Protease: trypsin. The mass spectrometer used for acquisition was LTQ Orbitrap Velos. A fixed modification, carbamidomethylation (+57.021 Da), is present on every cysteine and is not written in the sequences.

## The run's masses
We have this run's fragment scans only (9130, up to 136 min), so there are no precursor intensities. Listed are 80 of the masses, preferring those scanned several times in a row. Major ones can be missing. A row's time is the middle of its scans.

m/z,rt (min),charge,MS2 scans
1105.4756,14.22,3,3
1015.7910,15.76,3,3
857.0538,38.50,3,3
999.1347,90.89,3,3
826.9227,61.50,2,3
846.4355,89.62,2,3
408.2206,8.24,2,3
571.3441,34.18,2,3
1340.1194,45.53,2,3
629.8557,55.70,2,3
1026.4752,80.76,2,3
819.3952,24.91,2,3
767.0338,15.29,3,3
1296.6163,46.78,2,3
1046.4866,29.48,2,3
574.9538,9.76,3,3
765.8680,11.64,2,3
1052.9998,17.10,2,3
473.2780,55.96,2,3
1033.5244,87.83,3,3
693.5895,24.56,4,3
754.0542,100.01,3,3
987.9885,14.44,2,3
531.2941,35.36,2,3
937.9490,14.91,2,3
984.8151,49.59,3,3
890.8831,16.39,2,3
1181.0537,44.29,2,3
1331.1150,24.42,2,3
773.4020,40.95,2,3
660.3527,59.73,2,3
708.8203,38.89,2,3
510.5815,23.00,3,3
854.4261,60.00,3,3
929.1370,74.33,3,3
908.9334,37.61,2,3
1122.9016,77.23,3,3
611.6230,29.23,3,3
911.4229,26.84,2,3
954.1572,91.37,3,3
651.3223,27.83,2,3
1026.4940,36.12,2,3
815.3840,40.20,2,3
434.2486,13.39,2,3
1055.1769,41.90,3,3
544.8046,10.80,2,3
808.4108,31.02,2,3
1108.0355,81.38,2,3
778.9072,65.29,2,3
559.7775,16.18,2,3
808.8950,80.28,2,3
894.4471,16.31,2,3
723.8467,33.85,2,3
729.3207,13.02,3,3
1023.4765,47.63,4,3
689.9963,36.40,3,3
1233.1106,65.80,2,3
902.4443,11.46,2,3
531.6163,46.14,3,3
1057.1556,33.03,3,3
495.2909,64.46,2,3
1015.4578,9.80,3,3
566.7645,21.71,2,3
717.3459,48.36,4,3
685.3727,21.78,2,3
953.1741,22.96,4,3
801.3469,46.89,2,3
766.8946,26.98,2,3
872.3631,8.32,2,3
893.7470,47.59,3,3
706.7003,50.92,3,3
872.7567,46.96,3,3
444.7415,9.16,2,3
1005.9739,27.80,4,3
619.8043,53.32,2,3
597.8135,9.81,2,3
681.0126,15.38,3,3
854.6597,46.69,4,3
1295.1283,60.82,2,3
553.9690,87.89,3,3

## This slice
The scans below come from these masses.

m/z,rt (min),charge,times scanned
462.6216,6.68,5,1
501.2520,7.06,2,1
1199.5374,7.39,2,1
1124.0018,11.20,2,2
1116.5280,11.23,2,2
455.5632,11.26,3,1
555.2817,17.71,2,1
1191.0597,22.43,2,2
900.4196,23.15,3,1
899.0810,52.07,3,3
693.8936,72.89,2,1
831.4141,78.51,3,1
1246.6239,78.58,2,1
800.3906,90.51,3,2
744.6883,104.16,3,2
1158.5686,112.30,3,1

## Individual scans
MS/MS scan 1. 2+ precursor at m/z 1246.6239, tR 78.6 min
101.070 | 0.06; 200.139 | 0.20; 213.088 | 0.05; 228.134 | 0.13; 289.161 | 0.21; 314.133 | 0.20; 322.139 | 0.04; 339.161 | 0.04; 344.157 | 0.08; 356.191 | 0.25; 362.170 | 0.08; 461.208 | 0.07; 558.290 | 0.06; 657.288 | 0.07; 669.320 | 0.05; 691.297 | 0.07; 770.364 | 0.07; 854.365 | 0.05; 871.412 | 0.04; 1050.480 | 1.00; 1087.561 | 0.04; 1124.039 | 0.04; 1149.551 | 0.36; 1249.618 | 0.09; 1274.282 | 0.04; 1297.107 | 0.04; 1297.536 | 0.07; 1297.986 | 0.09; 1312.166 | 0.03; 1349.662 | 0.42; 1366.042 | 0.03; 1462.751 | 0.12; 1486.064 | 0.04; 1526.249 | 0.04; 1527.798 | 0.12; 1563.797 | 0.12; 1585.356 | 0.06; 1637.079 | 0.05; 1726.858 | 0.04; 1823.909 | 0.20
Sequence: NLQPDTPYTITVVPVYTEGDGGR
Est. probability: 0.90
Peak assignments:
* 101.07 = imm. Q
* 200.14 = a2+
* 213.09 = int(PD)
* 228.13 = b2+
* 289.16 = y3+
* 314.13 = int(PDT)
* 339.16 = b3-NH3+
* 344.16 = int(TPY-H2O)
* 356.19 = b3+
* 362.17 = int(TPY)
* 461.21 = y5+
* 669.32 = b6+
* 691.30 = y7+
* 854.37 = y8+
* 1050.48 = y10+
* 1124.04 = y21-H2O++
* 1149.55 = y11+
* 1349.66 = y13+
* 1462.75 = y14+
* 1563.80 = y15+
* 1726.86 = y16+
* 1823.91 = y17+

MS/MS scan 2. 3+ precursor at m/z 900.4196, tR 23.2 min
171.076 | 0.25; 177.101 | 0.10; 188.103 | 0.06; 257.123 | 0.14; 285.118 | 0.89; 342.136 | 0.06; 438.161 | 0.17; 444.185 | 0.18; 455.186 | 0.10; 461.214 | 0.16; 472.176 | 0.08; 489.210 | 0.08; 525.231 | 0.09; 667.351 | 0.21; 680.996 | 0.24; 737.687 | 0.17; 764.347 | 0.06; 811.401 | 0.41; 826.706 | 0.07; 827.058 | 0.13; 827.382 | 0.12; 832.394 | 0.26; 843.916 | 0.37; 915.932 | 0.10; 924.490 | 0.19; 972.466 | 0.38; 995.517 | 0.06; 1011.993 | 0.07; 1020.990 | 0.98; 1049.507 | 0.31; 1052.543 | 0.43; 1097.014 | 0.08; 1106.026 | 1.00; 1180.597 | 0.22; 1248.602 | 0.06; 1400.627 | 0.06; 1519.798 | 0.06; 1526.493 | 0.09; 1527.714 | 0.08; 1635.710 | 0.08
Sequence: GFP[Oxidation]GNP[Oxidation]GPP[Oxidation]GSP[Oxidation]GAAGHQGAIGSP[Oxidation]GPAGPR
Est. probability: 0.35
Peak assignments:
* 171.08 = int(P[Oxidation]G)
* 177.10 = a2+
* 257.12 = int(QGA)
* 285.12 = int(P[Oxidation]GN)
* 455.19 = int(P[Oxidation]GNP[Oxidation]G)
* 461.21 = a5+
* 472.18 = b5-NH3+
* 489.21 = b5+
* 525.23 = int(P[Oxidation]GPP[Oxidation]GS)
* 667.35 = y7+
* 811.40 = y9+
* 832.39 = y28+++
* 843.92 = y19++
* 915.93 = y21++
* 924.49 = y10+
* 972.47 = y22++
* 995.52 = y11+
* 1011.99 = y23-H2O++
* 1020.99 = y23++
* 1049.51 = y24++
* 1052.54 = y12+
* 1097.01 = y25-H2O++
* 1106.03 = y25++
* 1180.60 = y13+

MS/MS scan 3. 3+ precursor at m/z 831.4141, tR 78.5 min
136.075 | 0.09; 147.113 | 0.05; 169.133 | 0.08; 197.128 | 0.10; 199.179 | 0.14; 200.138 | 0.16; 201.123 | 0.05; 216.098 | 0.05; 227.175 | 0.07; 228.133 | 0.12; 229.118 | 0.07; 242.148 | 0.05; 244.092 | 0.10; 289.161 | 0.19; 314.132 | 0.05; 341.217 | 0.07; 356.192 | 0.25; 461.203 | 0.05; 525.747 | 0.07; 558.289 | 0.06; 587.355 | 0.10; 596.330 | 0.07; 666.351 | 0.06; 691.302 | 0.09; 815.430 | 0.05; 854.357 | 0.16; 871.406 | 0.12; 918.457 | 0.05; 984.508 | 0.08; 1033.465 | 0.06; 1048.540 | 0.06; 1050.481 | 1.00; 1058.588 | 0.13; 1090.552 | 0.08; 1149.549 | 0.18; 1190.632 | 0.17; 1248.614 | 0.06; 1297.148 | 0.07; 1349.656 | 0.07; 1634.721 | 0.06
The same neutral mass as scan 1, at another charge and at about the same time. Shared peaks include scan 1's b3+, y3+, y5+, y7+, y8+, y10+, y11+ and y13+.
Sequence: NLQPDTPYTITVVPVYTEGDGGR
Est. probability: 0.90
Peak assignments:
* 136.08 = imm. Y
* 169.13 = int(VP-CO)
* 197.13 = int(VP)
* 200.14 = a2+
* 201.12 = int(TV)
* 228.13 = b2+
* 242.15 = int(LQ)
* 289.16 = y3+
* 314.13 = int(PDT)
* 356.19 = b3+
* 461.20 = y5+
* 525.75 = y10++
* 691.30 = y7+
* 854.36 = y8+
* 1033.47 = y10-NH3+
* 1050.48 = y10+
* 1149.55 = y11+
* 1248.61 = y12+
* 1349.66 = y13+

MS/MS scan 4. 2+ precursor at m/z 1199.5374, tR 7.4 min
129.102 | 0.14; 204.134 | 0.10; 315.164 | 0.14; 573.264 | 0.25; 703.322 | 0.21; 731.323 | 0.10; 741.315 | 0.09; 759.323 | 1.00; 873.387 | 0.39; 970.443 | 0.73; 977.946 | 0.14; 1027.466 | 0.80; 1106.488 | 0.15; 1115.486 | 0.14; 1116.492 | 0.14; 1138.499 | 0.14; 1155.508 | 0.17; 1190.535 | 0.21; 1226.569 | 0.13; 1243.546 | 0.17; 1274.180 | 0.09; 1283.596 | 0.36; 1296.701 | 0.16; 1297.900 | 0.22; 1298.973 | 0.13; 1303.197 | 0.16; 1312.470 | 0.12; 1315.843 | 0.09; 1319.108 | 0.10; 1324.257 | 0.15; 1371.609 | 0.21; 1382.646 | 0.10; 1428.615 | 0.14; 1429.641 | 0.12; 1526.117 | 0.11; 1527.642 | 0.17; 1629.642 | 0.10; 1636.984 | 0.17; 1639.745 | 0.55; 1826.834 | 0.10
Sequence: GESGNKGEP[Oxidation]GSVGAQGPP[Oxidation]GPSGEEGK
Est. probability: 0.40
Peak assignments:
* 129.10 = y1-H2O+
* 204.13 = y2+
* 315.16 = y3-H2O+
* 573.26 = b6+
* 703.32 = y7+
* 731.32 = a8+
* 741.32 = b8-H2O+
* 759.32 = b8+
* 873.39 = y9+
* 970.44 = y10+
* 1027.47 = y11+
* 1106.49 = y24++
* 1115.49 = b12+
* 1116.49 = b12+ M+1
* 1138.50 = y12-NH3+
* 1155.51 = y12+
* 1190.54 = precursor-H2O++
* 1226.57 = y13+
* 1243.55 = b14+
* 1283.60 = y14+
* 1371.61 = b15+
* 1382.65 = y15+
* 1428.62 = b16+
* 1639.75 = y18+

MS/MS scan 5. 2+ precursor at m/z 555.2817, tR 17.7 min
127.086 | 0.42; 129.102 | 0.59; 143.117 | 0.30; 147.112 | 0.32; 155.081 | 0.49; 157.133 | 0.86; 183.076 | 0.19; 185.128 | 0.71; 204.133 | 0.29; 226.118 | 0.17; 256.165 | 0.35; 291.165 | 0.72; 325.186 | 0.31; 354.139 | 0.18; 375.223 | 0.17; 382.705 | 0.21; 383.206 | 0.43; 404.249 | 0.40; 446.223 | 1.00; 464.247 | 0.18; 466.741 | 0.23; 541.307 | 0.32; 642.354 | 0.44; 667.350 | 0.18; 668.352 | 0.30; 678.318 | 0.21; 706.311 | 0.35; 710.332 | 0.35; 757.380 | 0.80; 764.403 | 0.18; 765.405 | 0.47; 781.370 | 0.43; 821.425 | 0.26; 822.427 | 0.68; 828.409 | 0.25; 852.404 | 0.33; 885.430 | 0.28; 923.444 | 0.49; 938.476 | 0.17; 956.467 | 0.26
Sequence: [Gln->pyro-Glu]-QAGLDTHLSGK
Est. probability: 0.99
Peak assignments:
* 129.10 = y1-H2O+
* 147.11 = y1+
* 155.08 = a2+
* 183.08 = b2+
* 204.13 = y2+
* 291.17 = y3+
* 354.14 = int(DTH)
* 404.25 = y4+
* 464.25 = y9++
* 541.31 = y5+
* 642.35 = y6+
* 678.32 = a7+
* 706.31 = b7+
* 757.38 = y7+
Looks chimeric with: ALAAAGYDVEK, 2+, precursor 554.29. Ions: b2+ 185.13, b3+ 256.17, y3+ 375.22, y6+ 710.33, y7+ 781.37, y8+ 852.40, y9+ 923.44

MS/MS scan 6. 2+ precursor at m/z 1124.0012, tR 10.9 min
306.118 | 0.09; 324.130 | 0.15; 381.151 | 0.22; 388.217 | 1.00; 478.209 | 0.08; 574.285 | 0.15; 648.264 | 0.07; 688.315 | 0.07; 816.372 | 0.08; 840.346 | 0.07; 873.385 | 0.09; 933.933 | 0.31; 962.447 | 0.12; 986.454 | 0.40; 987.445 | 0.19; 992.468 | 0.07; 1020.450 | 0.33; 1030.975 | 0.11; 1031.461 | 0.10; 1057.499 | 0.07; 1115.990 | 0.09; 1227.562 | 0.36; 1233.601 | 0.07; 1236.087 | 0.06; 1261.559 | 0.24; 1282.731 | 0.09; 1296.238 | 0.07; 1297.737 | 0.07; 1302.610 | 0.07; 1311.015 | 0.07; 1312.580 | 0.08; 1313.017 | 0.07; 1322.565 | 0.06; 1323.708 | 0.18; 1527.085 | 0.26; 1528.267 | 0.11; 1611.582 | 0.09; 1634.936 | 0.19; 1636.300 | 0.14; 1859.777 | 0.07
Sequence: GEHGPP[Oxidation]GPAGFP[Oxidation]GAP[Oxidation]GQNGEP[Oxidation]GAK
Est. probability: 0.70
Peak assignments:
* 306.12 = b3-H2O+
* 324.13 = b3+
* 381.15 = b4+
* 388.22 = y4+
* 478.21 = b5+
* 574.29 = y6+
* 648.26 = b7+
* 688.32 = y7+
* 816.37 = b9+
* 873.39 = b10+
* 933.93 = y20++
* 962.45 = y21++
* 986.45 = y10+
* 1020.45 = b11+
* 1030.98 = y22++
* 1057.50 = y11+
* 1227.56 = y13+
* 1261.56 = b14+
* 1859.78 = b20+

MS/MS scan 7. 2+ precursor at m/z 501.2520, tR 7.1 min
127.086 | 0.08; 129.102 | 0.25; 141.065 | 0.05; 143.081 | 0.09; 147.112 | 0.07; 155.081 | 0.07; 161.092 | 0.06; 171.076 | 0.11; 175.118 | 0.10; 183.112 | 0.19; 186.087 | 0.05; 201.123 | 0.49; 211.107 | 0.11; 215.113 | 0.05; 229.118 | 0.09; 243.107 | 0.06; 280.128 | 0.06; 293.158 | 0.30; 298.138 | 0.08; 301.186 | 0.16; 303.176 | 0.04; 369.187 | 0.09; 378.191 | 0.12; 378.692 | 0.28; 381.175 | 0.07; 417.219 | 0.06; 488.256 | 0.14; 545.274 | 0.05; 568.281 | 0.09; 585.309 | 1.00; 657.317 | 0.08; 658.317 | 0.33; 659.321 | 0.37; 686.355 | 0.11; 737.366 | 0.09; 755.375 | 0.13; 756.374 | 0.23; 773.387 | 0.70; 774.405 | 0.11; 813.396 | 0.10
Sequence: EVSTPANQR
Est. probability: 0.99
Peak assignments:
* 175.12 = y1+
* 186.09 = int(AN)
* 201.12 = a2+
* 211.11 = b2-H2O+
* 215.11 = int(NQ-CO)
* 229.12 = b2+
* 243.11 = int(NQ)
* 293.16 = y5++
* 298.14 = b3-H2O+
* 303.18 = y2+
* 378.19 = y7-H2O++
* 417.22 = y3+
* 488.26 = y4+
* 568.28 = y5-NH3+
* 585.31 = y5+
* 686.36 = y6+
* 755.38 = y7-H2O+
* 773.39 = y7+

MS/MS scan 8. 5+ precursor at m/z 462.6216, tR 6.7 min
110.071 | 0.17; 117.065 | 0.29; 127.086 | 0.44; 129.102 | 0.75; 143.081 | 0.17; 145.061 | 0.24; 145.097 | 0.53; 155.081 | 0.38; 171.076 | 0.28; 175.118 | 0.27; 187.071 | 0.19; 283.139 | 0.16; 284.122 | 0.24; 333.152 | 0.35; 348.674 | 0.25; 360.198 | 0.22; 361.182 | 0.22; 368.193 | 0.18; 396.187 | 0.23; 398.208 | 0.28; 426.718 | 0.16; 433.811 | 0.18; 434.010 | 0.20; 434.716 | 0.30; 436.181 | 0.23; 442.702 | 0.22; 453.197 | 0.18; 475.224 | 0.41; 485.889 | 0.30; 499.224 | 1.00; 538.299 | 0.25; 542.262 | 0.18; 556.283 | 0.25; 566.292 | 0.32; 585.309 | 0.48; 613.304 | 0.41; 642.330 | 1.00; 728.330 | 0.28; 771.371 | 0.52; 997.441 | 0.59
Sequence: GSP[Oxidation]GP[Oxidation]QGIKGESGKP[Oxidation]GASGHNGER
Est. probability: 0.35
Peak assignments:
* 110.07 = imm. H
* 117.07 = a2+
* 145.06 = b2+
* 175.12 = y1+
* 284.12 = int(P[Oxidation]GP[Oxidation])
* 333.15 = y10+++
* 361.18 = y3+
* 433.81 = y22^5
* 434.01 = y22^5 M+1
* 442.70 = y9++
* 475.22 = y4+
* 485.89 = y15+++
* 499.22 = y10++
* 728.33 = y15++
* 997.44 = y10+

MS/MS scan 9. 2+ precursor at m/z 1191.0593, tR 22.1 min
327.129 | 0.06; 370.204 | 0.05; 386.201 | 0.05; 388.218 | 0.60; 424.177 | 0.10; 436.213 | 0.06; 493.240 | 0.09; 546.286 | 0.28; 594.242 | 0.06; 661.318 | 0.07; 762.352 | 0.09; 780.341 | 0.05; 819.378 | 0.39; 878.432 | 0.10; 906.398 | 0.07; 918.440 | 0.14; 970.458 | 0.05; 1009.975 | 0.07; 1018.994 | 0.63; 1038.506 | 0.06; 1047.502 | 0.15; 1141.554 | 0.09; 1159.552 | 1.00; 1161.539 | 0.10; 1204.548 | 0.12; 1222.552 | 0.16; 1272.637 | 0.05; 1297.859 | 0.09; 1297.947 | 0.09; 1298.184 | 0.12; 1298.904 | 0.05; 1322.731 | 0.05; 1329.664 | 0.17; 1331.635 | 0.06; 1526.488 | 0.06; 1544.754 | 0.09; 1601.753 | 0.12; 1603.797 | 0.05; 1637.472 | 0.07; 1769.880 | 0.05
Sequence: no peptide assigned

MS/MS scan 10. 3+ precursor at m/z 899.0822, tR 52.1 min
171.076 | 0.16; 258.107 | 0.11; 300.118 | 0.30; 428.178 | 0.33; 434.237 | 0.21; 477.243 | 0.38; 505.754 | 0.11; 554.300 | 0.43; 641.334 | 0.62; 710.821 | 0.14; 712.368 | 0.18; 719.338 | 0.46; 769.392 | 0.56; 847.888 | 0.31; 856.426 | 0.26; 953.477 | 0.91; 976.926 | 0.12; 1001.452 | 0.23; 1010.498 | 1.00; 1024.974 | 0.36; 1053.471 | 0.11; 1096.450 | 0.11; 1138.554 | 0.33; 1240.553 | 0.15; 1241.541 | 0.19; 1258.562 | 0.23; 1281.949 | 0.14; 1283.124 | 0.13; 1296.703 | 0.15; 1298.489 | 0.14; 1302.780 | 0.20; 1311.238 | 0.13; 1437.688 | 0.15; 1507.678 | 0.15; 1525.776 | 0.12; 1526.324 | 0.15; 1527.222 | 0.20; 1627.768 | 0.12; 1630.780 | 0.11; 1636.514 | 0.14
Sequence: unknown

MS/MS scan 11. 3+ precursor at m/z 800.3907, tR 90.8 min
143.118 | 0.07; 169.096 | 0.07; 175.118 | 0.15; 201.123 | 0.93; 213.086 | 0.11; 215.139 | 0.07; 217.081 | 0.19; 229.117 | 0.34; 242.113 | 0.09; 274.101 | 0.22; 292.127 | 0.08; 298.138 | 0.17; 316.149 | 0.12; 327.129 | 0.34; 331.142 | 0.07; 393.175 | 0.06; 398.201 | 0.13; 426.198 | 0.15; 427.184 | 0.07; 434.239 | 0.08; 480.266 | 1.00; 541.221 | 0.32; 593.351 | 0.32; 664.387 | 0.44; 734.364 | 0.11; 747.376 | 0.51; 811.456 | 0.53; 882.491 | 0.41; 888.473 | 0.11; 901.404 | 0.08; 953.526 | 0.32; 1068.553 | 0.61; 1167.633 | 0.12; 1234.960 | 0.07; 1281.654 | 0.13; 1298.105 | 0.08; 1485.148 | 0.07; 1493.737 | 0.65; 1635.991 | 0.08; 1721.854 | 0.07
Sequence: N[Deamidated]ISEGFSGIPDNVDAAFALPAHR
Est. probability: 0.90
Peak assignments:
* 169.10 = int(PA)
* 175.12 = y1+
* 201.12 = a2+
* 213.09 = int(PD)
* 217.08 = int(SE)
* 229.12 = b2+
* 274.10 = int(SEG)
* 292.13 = int(GFS)
* 298.14 = b3-H2O+
* 316.15 = b3+
* 327.13 = int(PDN)
* 426.20 = int(PDNV)
* 427.18 = b4-H2O+
* 480.27 = y4+
* 541.22 = int(PDNVD)
* 593.35 = y5+
* 664.39 = y6+
* 747.38 = y14++
* 811.46 = y7+
* 882.49 = y8+
* 953.53 = y9+
* 1068.55 = y10+
* 1167.63 = y11+
* 1281.65 = y12+
* 1493.74 = y14+

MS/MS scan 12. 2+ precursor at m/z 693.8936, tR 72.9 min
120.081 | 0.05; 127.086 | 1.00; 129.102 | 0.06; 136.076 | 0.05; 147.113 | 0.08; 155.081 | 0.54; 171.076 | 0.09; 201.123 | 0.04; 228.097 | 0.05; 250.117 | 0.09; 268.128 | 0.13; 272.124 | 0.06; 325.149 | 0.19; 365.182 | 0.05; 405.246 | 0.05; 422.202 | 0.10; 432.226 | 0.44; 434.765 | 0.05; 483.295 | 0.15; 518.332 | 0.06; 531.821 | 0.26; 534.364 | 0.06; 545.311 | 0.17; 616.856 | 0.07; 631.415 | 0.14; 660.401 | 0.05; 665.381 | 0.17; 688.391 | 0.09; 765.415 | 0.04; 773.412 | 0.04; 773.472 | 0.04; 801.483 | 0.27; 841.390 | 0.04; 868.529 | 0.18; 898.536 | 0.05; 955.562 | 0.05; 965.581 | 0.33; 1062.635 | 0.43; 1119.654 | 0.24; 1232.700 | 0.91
Sequence: GPP[Oxidation]GPPPLILPGMK
Est. probability: 0.90
Peak assignments:
* 127.09 = a2+
* 129.10 = y1-H2O+
* 147.11 = y1+
* 155.08 = b2+
* 171.08 = int(P[Oxidation]G)
* 250.12 = b3-H2O+
* 268.13 = b3+
* 325.15 = b4+
* 365.18 = int(PP[Oxidation]GP)
* 405.25 = int(PPPL)
* 422.20 = b5+
* 432.23 = y4+
* 434.77 = y8++
* 483.30 = y9++
* 518.33 = int(PPPLI)
* 531.82 = y10++
* 534.36 = int(PPLIL)
* 545.31 = y5+
* 616.86 = y12++
* 631.42 = int(PPPLIL)
* 665.38 = y13++
* 868.53 = y8+
* 955.56 = b10+
* 965.58 = y9+
* 1062.64 = y10+
* 1119.65 = y11+
* 1232.70 = y12+

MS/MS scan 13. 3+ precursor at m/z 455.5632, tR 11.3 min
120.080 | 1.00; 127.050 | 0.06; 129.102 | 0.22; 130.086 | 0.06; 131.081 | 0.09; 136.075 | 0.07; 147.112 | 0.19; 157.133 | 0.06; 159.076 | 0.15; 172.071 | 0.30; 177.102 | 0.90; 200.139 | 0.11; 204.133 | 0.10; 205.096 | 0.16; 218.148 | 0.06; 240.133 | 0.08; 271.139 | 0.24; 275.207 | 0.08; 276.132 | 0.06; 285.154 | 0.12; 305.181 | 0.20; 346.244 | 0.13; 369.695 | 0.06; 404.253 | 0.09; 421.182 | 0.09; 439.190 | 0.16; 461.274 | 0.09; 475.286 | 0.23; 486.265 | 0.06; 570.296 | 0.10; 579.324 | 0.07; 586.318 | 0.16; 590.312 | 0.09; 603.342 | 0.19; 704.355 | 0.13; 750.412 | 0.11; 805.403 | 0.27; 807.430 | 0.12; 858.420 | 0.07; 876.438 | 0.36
Sequence: GFGNIATNEDAKK
Est. probability: 0.99
Peak assignments:
* 120.08 = imm. F
* 129.10 = y1-H2O+
* 130.09 = y1-NH3+
* 147.11 = y1+
* 172.07 = int(GN)
* 177.10 = a2+
* 200.14 = int(AK)
* 205.10 = b2+
* 275.21 = y2+
* 285.15 = int(GNI)
* 346.24 = y3+
* 461.27 = y4+
* 486.27 = y9-H2O++
* 590.31 = y5+
* 704.36 = y6+
* 805.40 = y7+
* 876.44 = y8+

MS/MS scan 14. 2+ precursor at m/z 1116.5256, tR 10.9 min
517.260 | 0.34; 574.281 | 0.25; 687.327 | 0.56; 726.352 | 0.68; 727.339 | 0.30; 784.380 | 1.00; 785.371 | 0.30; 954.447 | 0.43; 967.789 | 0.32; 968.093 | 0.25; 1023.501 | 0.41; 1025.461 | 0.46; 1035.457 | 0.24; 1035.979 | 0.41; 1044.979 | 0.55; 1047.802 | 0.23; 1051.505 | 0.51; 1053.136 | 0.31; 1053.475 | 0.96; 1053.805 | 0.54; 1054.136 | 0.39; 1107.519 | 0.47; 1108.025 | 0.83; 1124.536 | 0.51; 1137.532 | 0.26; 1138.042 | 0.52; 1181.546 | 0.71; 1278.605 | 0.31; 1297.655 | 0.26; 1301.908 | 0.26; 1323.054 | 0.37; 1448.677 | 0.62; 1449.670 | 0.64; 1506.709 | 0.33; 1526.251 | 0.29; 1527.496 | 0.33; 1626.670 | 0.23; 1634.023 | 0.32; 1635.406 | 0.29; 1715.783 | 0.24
Sequence: GETGPAGRP[Oxidation]GEVGPP[Oxidation]GPP[Oxidation]GP[Oxidation]AGEK
Est. probability: 0.35
Peak assignments:
* 517.26 = y5+
* 574.28 = y6+
* 687.33 = y7+
* 726.35 = b8+
* 784.38 = y8+
* 954.45 = y10+
* 1023.50 = y22++
* 1025.46 = b11+
* 1051.51 = y11+
* 1107.52 = precursor-H2O++
* 1108.03 = precursor-NH3++
* 1124.54 = b12+
* 1181.55 = b13+
* 1278.61 = b14+
* 1448.68 = b16+
* 1449.67 = b16+ M+1
* 1506.71 = y16+
* 1715.78 = b19+

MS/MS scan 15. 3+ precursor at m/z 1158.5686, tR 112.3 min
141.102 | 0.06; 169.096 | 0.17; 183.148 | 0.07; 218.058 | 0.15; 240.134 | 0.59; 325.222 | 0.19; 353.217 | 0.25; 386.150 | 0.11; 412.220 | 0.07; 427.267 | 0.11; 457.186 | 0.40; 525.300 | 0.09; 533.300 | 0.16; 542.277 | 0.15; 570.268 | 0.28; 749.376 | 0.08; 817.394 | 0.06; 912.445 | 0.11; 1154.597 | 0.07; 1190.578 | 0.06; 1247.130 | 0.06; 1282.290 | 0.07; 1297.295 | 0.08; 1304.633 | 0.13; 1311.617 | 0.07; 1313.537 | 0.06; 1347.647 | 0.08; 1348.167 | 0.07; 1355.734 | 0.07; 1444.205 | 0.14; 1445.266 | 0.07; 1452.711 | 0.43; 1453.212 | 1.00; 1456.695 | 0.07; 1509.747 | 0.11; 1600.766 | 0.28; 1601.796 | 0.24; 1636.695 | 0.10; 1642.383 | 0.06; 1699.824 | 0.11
Sequence: GCPAALPLSNLYETMGVVGSTTTQLYTDRTEK
Est. probability: 0.90
Peak assignments:
* 218.06 = b2+
* 240.13 = int(PAA)
* 353.22 = int(PAAL)
* 386.15 = b4+
* 412.22 = int(PLSN)
* 457.19 = b5+
* 525.30 = int(PLSNL)
* 533.30 = y4+
* 542.28 = a6+
* 570.27 = b6+
* 749.38 = y6+
* 912.45 = y7+
* 1190.58 = y21++
* 1247.13 = y22++
* 1347.65 = y24++
* 1444.21 = y26-NH3++
* 1452.71 = y26++
* 1453.21 = y26++ M+1
* 1600.77 = y14+
* 1699.82 = y15+

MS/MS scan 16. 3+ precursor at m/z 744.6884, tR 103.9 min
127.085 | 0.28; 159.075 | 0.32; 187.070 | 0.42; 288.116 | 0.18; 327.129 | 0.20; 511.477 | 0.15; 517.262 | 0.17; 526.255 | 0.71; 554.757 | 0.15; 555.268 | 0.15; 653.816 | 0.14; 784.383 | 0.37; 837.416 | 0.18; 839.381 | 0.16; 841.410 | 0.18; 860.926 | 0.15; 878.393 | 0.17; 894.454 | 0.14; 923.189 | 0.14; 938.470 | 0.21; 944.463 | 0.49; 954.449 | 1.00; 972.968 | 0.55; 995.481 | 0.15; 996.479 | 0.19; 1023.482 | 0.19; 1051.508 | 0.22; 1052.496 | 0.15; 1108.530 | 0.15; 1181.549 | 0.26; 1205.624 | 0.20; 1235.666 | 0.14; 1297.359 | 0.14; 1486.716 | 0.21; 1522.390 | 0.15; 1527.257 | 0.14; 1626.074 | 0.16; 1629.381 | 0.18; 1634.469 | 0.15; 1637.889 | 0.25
Sequence: GETGPAGRP[Oxidation]GEVGPP[Oxidation]GPP[Oxidation]GP[Oxidation]AGEK
Est. probability: 0.30
Peak assignments:
* 159.08 = a2+
* 187.07 = b2+
* 288.12 = b3+
* 327.13 = b4-H2O+
* 517.26 = y5+
* 526.26 = y11++
* 554.76 = y12++
* 784.38 = y8+
* 841.41 = y9+
* 944.46 = y20++
* 954.45 = y10+
* 972.97 = y21++
* 1023.48 = y22++
* 1051.51 = y11+
* 1108.53 = y12+
* 1181.55 = b13+

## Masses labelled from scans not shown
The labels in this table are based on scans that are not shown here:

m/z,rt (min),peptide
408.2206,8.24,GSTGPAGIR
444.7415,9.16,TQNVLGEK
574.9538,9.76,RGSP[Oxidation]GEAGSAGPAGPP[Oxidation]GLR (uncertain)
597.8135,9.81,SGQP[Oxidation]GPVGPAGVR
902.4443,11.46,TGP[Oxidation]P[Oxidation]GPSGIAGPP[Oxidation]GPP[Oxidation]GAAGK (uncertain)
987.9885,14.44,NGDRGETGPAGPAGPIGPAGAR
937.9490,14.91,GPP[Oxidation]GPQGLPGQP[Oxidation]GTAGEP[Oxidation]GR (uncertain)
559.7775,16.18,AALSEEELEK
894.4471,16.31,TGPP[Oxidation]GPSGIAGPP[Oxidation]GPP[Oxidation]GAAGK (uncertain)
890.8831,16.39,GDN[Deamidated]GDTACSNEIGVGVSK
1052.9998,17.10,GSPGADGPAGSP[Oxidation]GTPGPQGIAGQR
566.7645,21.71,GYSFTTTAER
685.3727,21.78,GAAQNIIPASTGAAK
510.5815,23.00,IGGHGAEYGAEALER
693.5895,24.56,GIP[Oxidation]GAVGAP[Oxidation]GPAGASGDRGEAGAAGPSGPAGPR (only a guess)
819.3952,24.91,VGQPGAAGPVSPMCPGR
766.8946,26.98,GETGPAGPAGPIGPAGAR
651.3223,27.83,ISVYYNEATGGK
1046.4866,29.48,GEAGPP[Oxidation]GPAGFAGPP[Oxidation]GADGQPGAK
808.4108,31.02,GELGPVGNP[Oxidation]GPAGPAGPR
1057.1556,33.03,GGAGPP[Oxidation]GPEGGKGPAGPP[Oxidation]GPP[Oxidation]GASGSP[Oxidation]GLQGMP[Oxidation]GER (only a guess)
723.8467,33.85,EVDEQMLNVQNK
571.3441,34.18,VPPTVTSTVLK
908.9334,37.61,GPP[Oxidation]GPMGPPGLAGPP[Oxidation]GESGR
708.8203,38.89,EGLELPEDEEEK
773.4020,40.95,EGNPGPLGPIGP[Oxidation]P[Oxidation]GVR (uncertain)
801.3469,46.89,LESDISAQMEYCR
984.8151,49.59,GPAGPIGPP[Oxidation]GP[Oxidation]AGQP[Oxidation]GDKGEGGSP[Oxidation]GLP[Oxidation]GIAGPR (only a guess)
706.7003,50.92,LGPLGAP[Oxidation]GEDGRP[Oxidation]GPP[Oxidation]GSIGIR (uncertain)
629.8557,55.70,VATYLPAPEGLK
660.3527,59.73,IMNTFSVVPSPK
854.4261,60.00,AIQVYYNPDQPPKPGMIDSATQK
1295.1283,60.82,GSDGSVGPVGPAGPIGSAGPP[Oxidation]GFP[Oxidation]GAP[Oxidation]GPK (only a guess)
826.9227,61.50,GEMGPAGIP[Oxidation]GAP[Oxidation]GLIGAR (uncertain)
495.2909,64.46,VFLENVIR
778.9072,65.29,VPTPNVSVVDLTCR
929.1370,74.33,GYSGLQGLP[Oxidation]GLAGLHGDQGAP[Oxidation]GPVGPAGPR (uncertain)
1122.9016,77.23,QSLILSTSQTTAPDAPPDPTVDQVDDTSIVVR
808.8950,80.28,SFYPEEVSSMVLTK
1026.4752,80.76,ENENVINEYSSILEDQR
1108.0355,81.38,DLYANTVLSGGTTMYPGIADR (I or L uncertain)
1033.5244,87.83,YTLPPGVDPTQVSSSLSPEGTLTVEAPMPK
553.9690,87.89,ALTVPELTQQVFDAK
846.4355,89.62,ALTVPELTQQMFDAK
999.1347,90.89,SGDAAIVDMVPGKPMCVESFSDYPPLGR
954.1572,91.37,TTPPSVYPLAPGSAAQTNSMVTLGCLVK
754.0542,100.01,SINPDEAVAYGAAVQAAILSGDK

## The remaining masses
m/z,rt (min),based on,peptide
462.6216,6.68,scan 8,GSP[Oxidation]GP[Oxidation]QGIKGESGKP[Oxidation]GASGHNGER (only a guess)
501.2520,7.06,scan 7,EVSTPANQR
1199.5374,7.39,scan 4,GESGNKGEP[Oxidation]GSVGAQGPP[Oxidation]GPSGEEGK (only a guess)
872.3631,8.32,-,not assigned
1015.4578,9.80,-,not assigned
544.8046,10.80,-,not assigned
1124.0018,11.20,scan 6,GEHGPP[Oxidation]GPAGFP[Oxidation]GAP[Oxidation]GQNGEP[Oxidation]GAK (uncertain)
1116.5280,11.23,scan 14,GETGPAGRP[Oxidation]GEVGPP[Oxidation]GPP[Oxidation]GP[Oxidation]AGEK (only a guess)
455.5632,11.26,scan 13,GFGNIATNEDAKK
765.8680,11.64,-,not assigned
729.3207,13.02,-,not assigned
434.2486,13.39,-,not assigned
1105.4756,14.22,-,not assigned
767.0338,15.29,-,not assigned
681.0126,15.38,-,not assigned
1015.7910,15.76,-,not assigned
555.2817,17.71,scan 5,[Gln->pyro-Glu]-QAGLDTHLSGK
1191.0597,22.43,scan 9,not assigned
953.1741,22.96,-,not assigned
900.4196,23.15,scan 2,GFP[Oxidation]GNP[Oxidation]GPP[Oxidation]GSP[Oxidation]GAAGHQGAIGSP[Oxidation]GPAGPR (only a guess)
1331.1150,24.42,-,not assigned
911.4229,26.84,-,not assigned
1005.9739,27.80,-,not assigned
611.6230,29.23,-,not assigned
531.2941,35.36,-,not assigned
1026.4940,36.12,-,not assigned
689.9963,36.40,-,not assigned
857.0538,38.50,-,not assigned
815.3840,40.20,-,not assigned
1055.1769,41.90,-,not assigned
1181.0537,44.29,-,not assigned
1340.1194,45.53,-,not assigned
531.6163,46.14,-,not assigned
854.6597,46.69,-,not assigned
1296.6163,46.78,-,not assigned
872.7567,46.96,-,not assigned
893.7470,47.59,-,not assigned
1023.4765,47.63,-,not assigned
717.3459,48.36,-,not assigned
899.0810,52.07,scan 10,not assigned
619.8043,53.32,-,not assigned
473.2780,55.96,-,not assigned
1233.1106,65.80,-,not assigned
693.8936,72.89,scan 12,GPP[Oxidation]GPPPLILPGMK
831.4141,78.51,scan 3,NLQPDTPYTITVVPVYTEGDGGR
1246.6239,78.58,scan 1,NLQPDTPYTITVVPVYTEGDGGR
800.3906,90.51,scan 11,N[Deamidated]ISEGFSGIPDNVDAAFALPAHR
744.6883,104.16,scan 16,GETGPAGRP[Oxidation]GEVGPP[Oxidation]GPP[Oxidation]GP[Oxidation]AGEK (only a guess)
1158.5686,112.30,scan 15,GCPAALPLSNLYETMGVVGSTTTQLYTDRTEK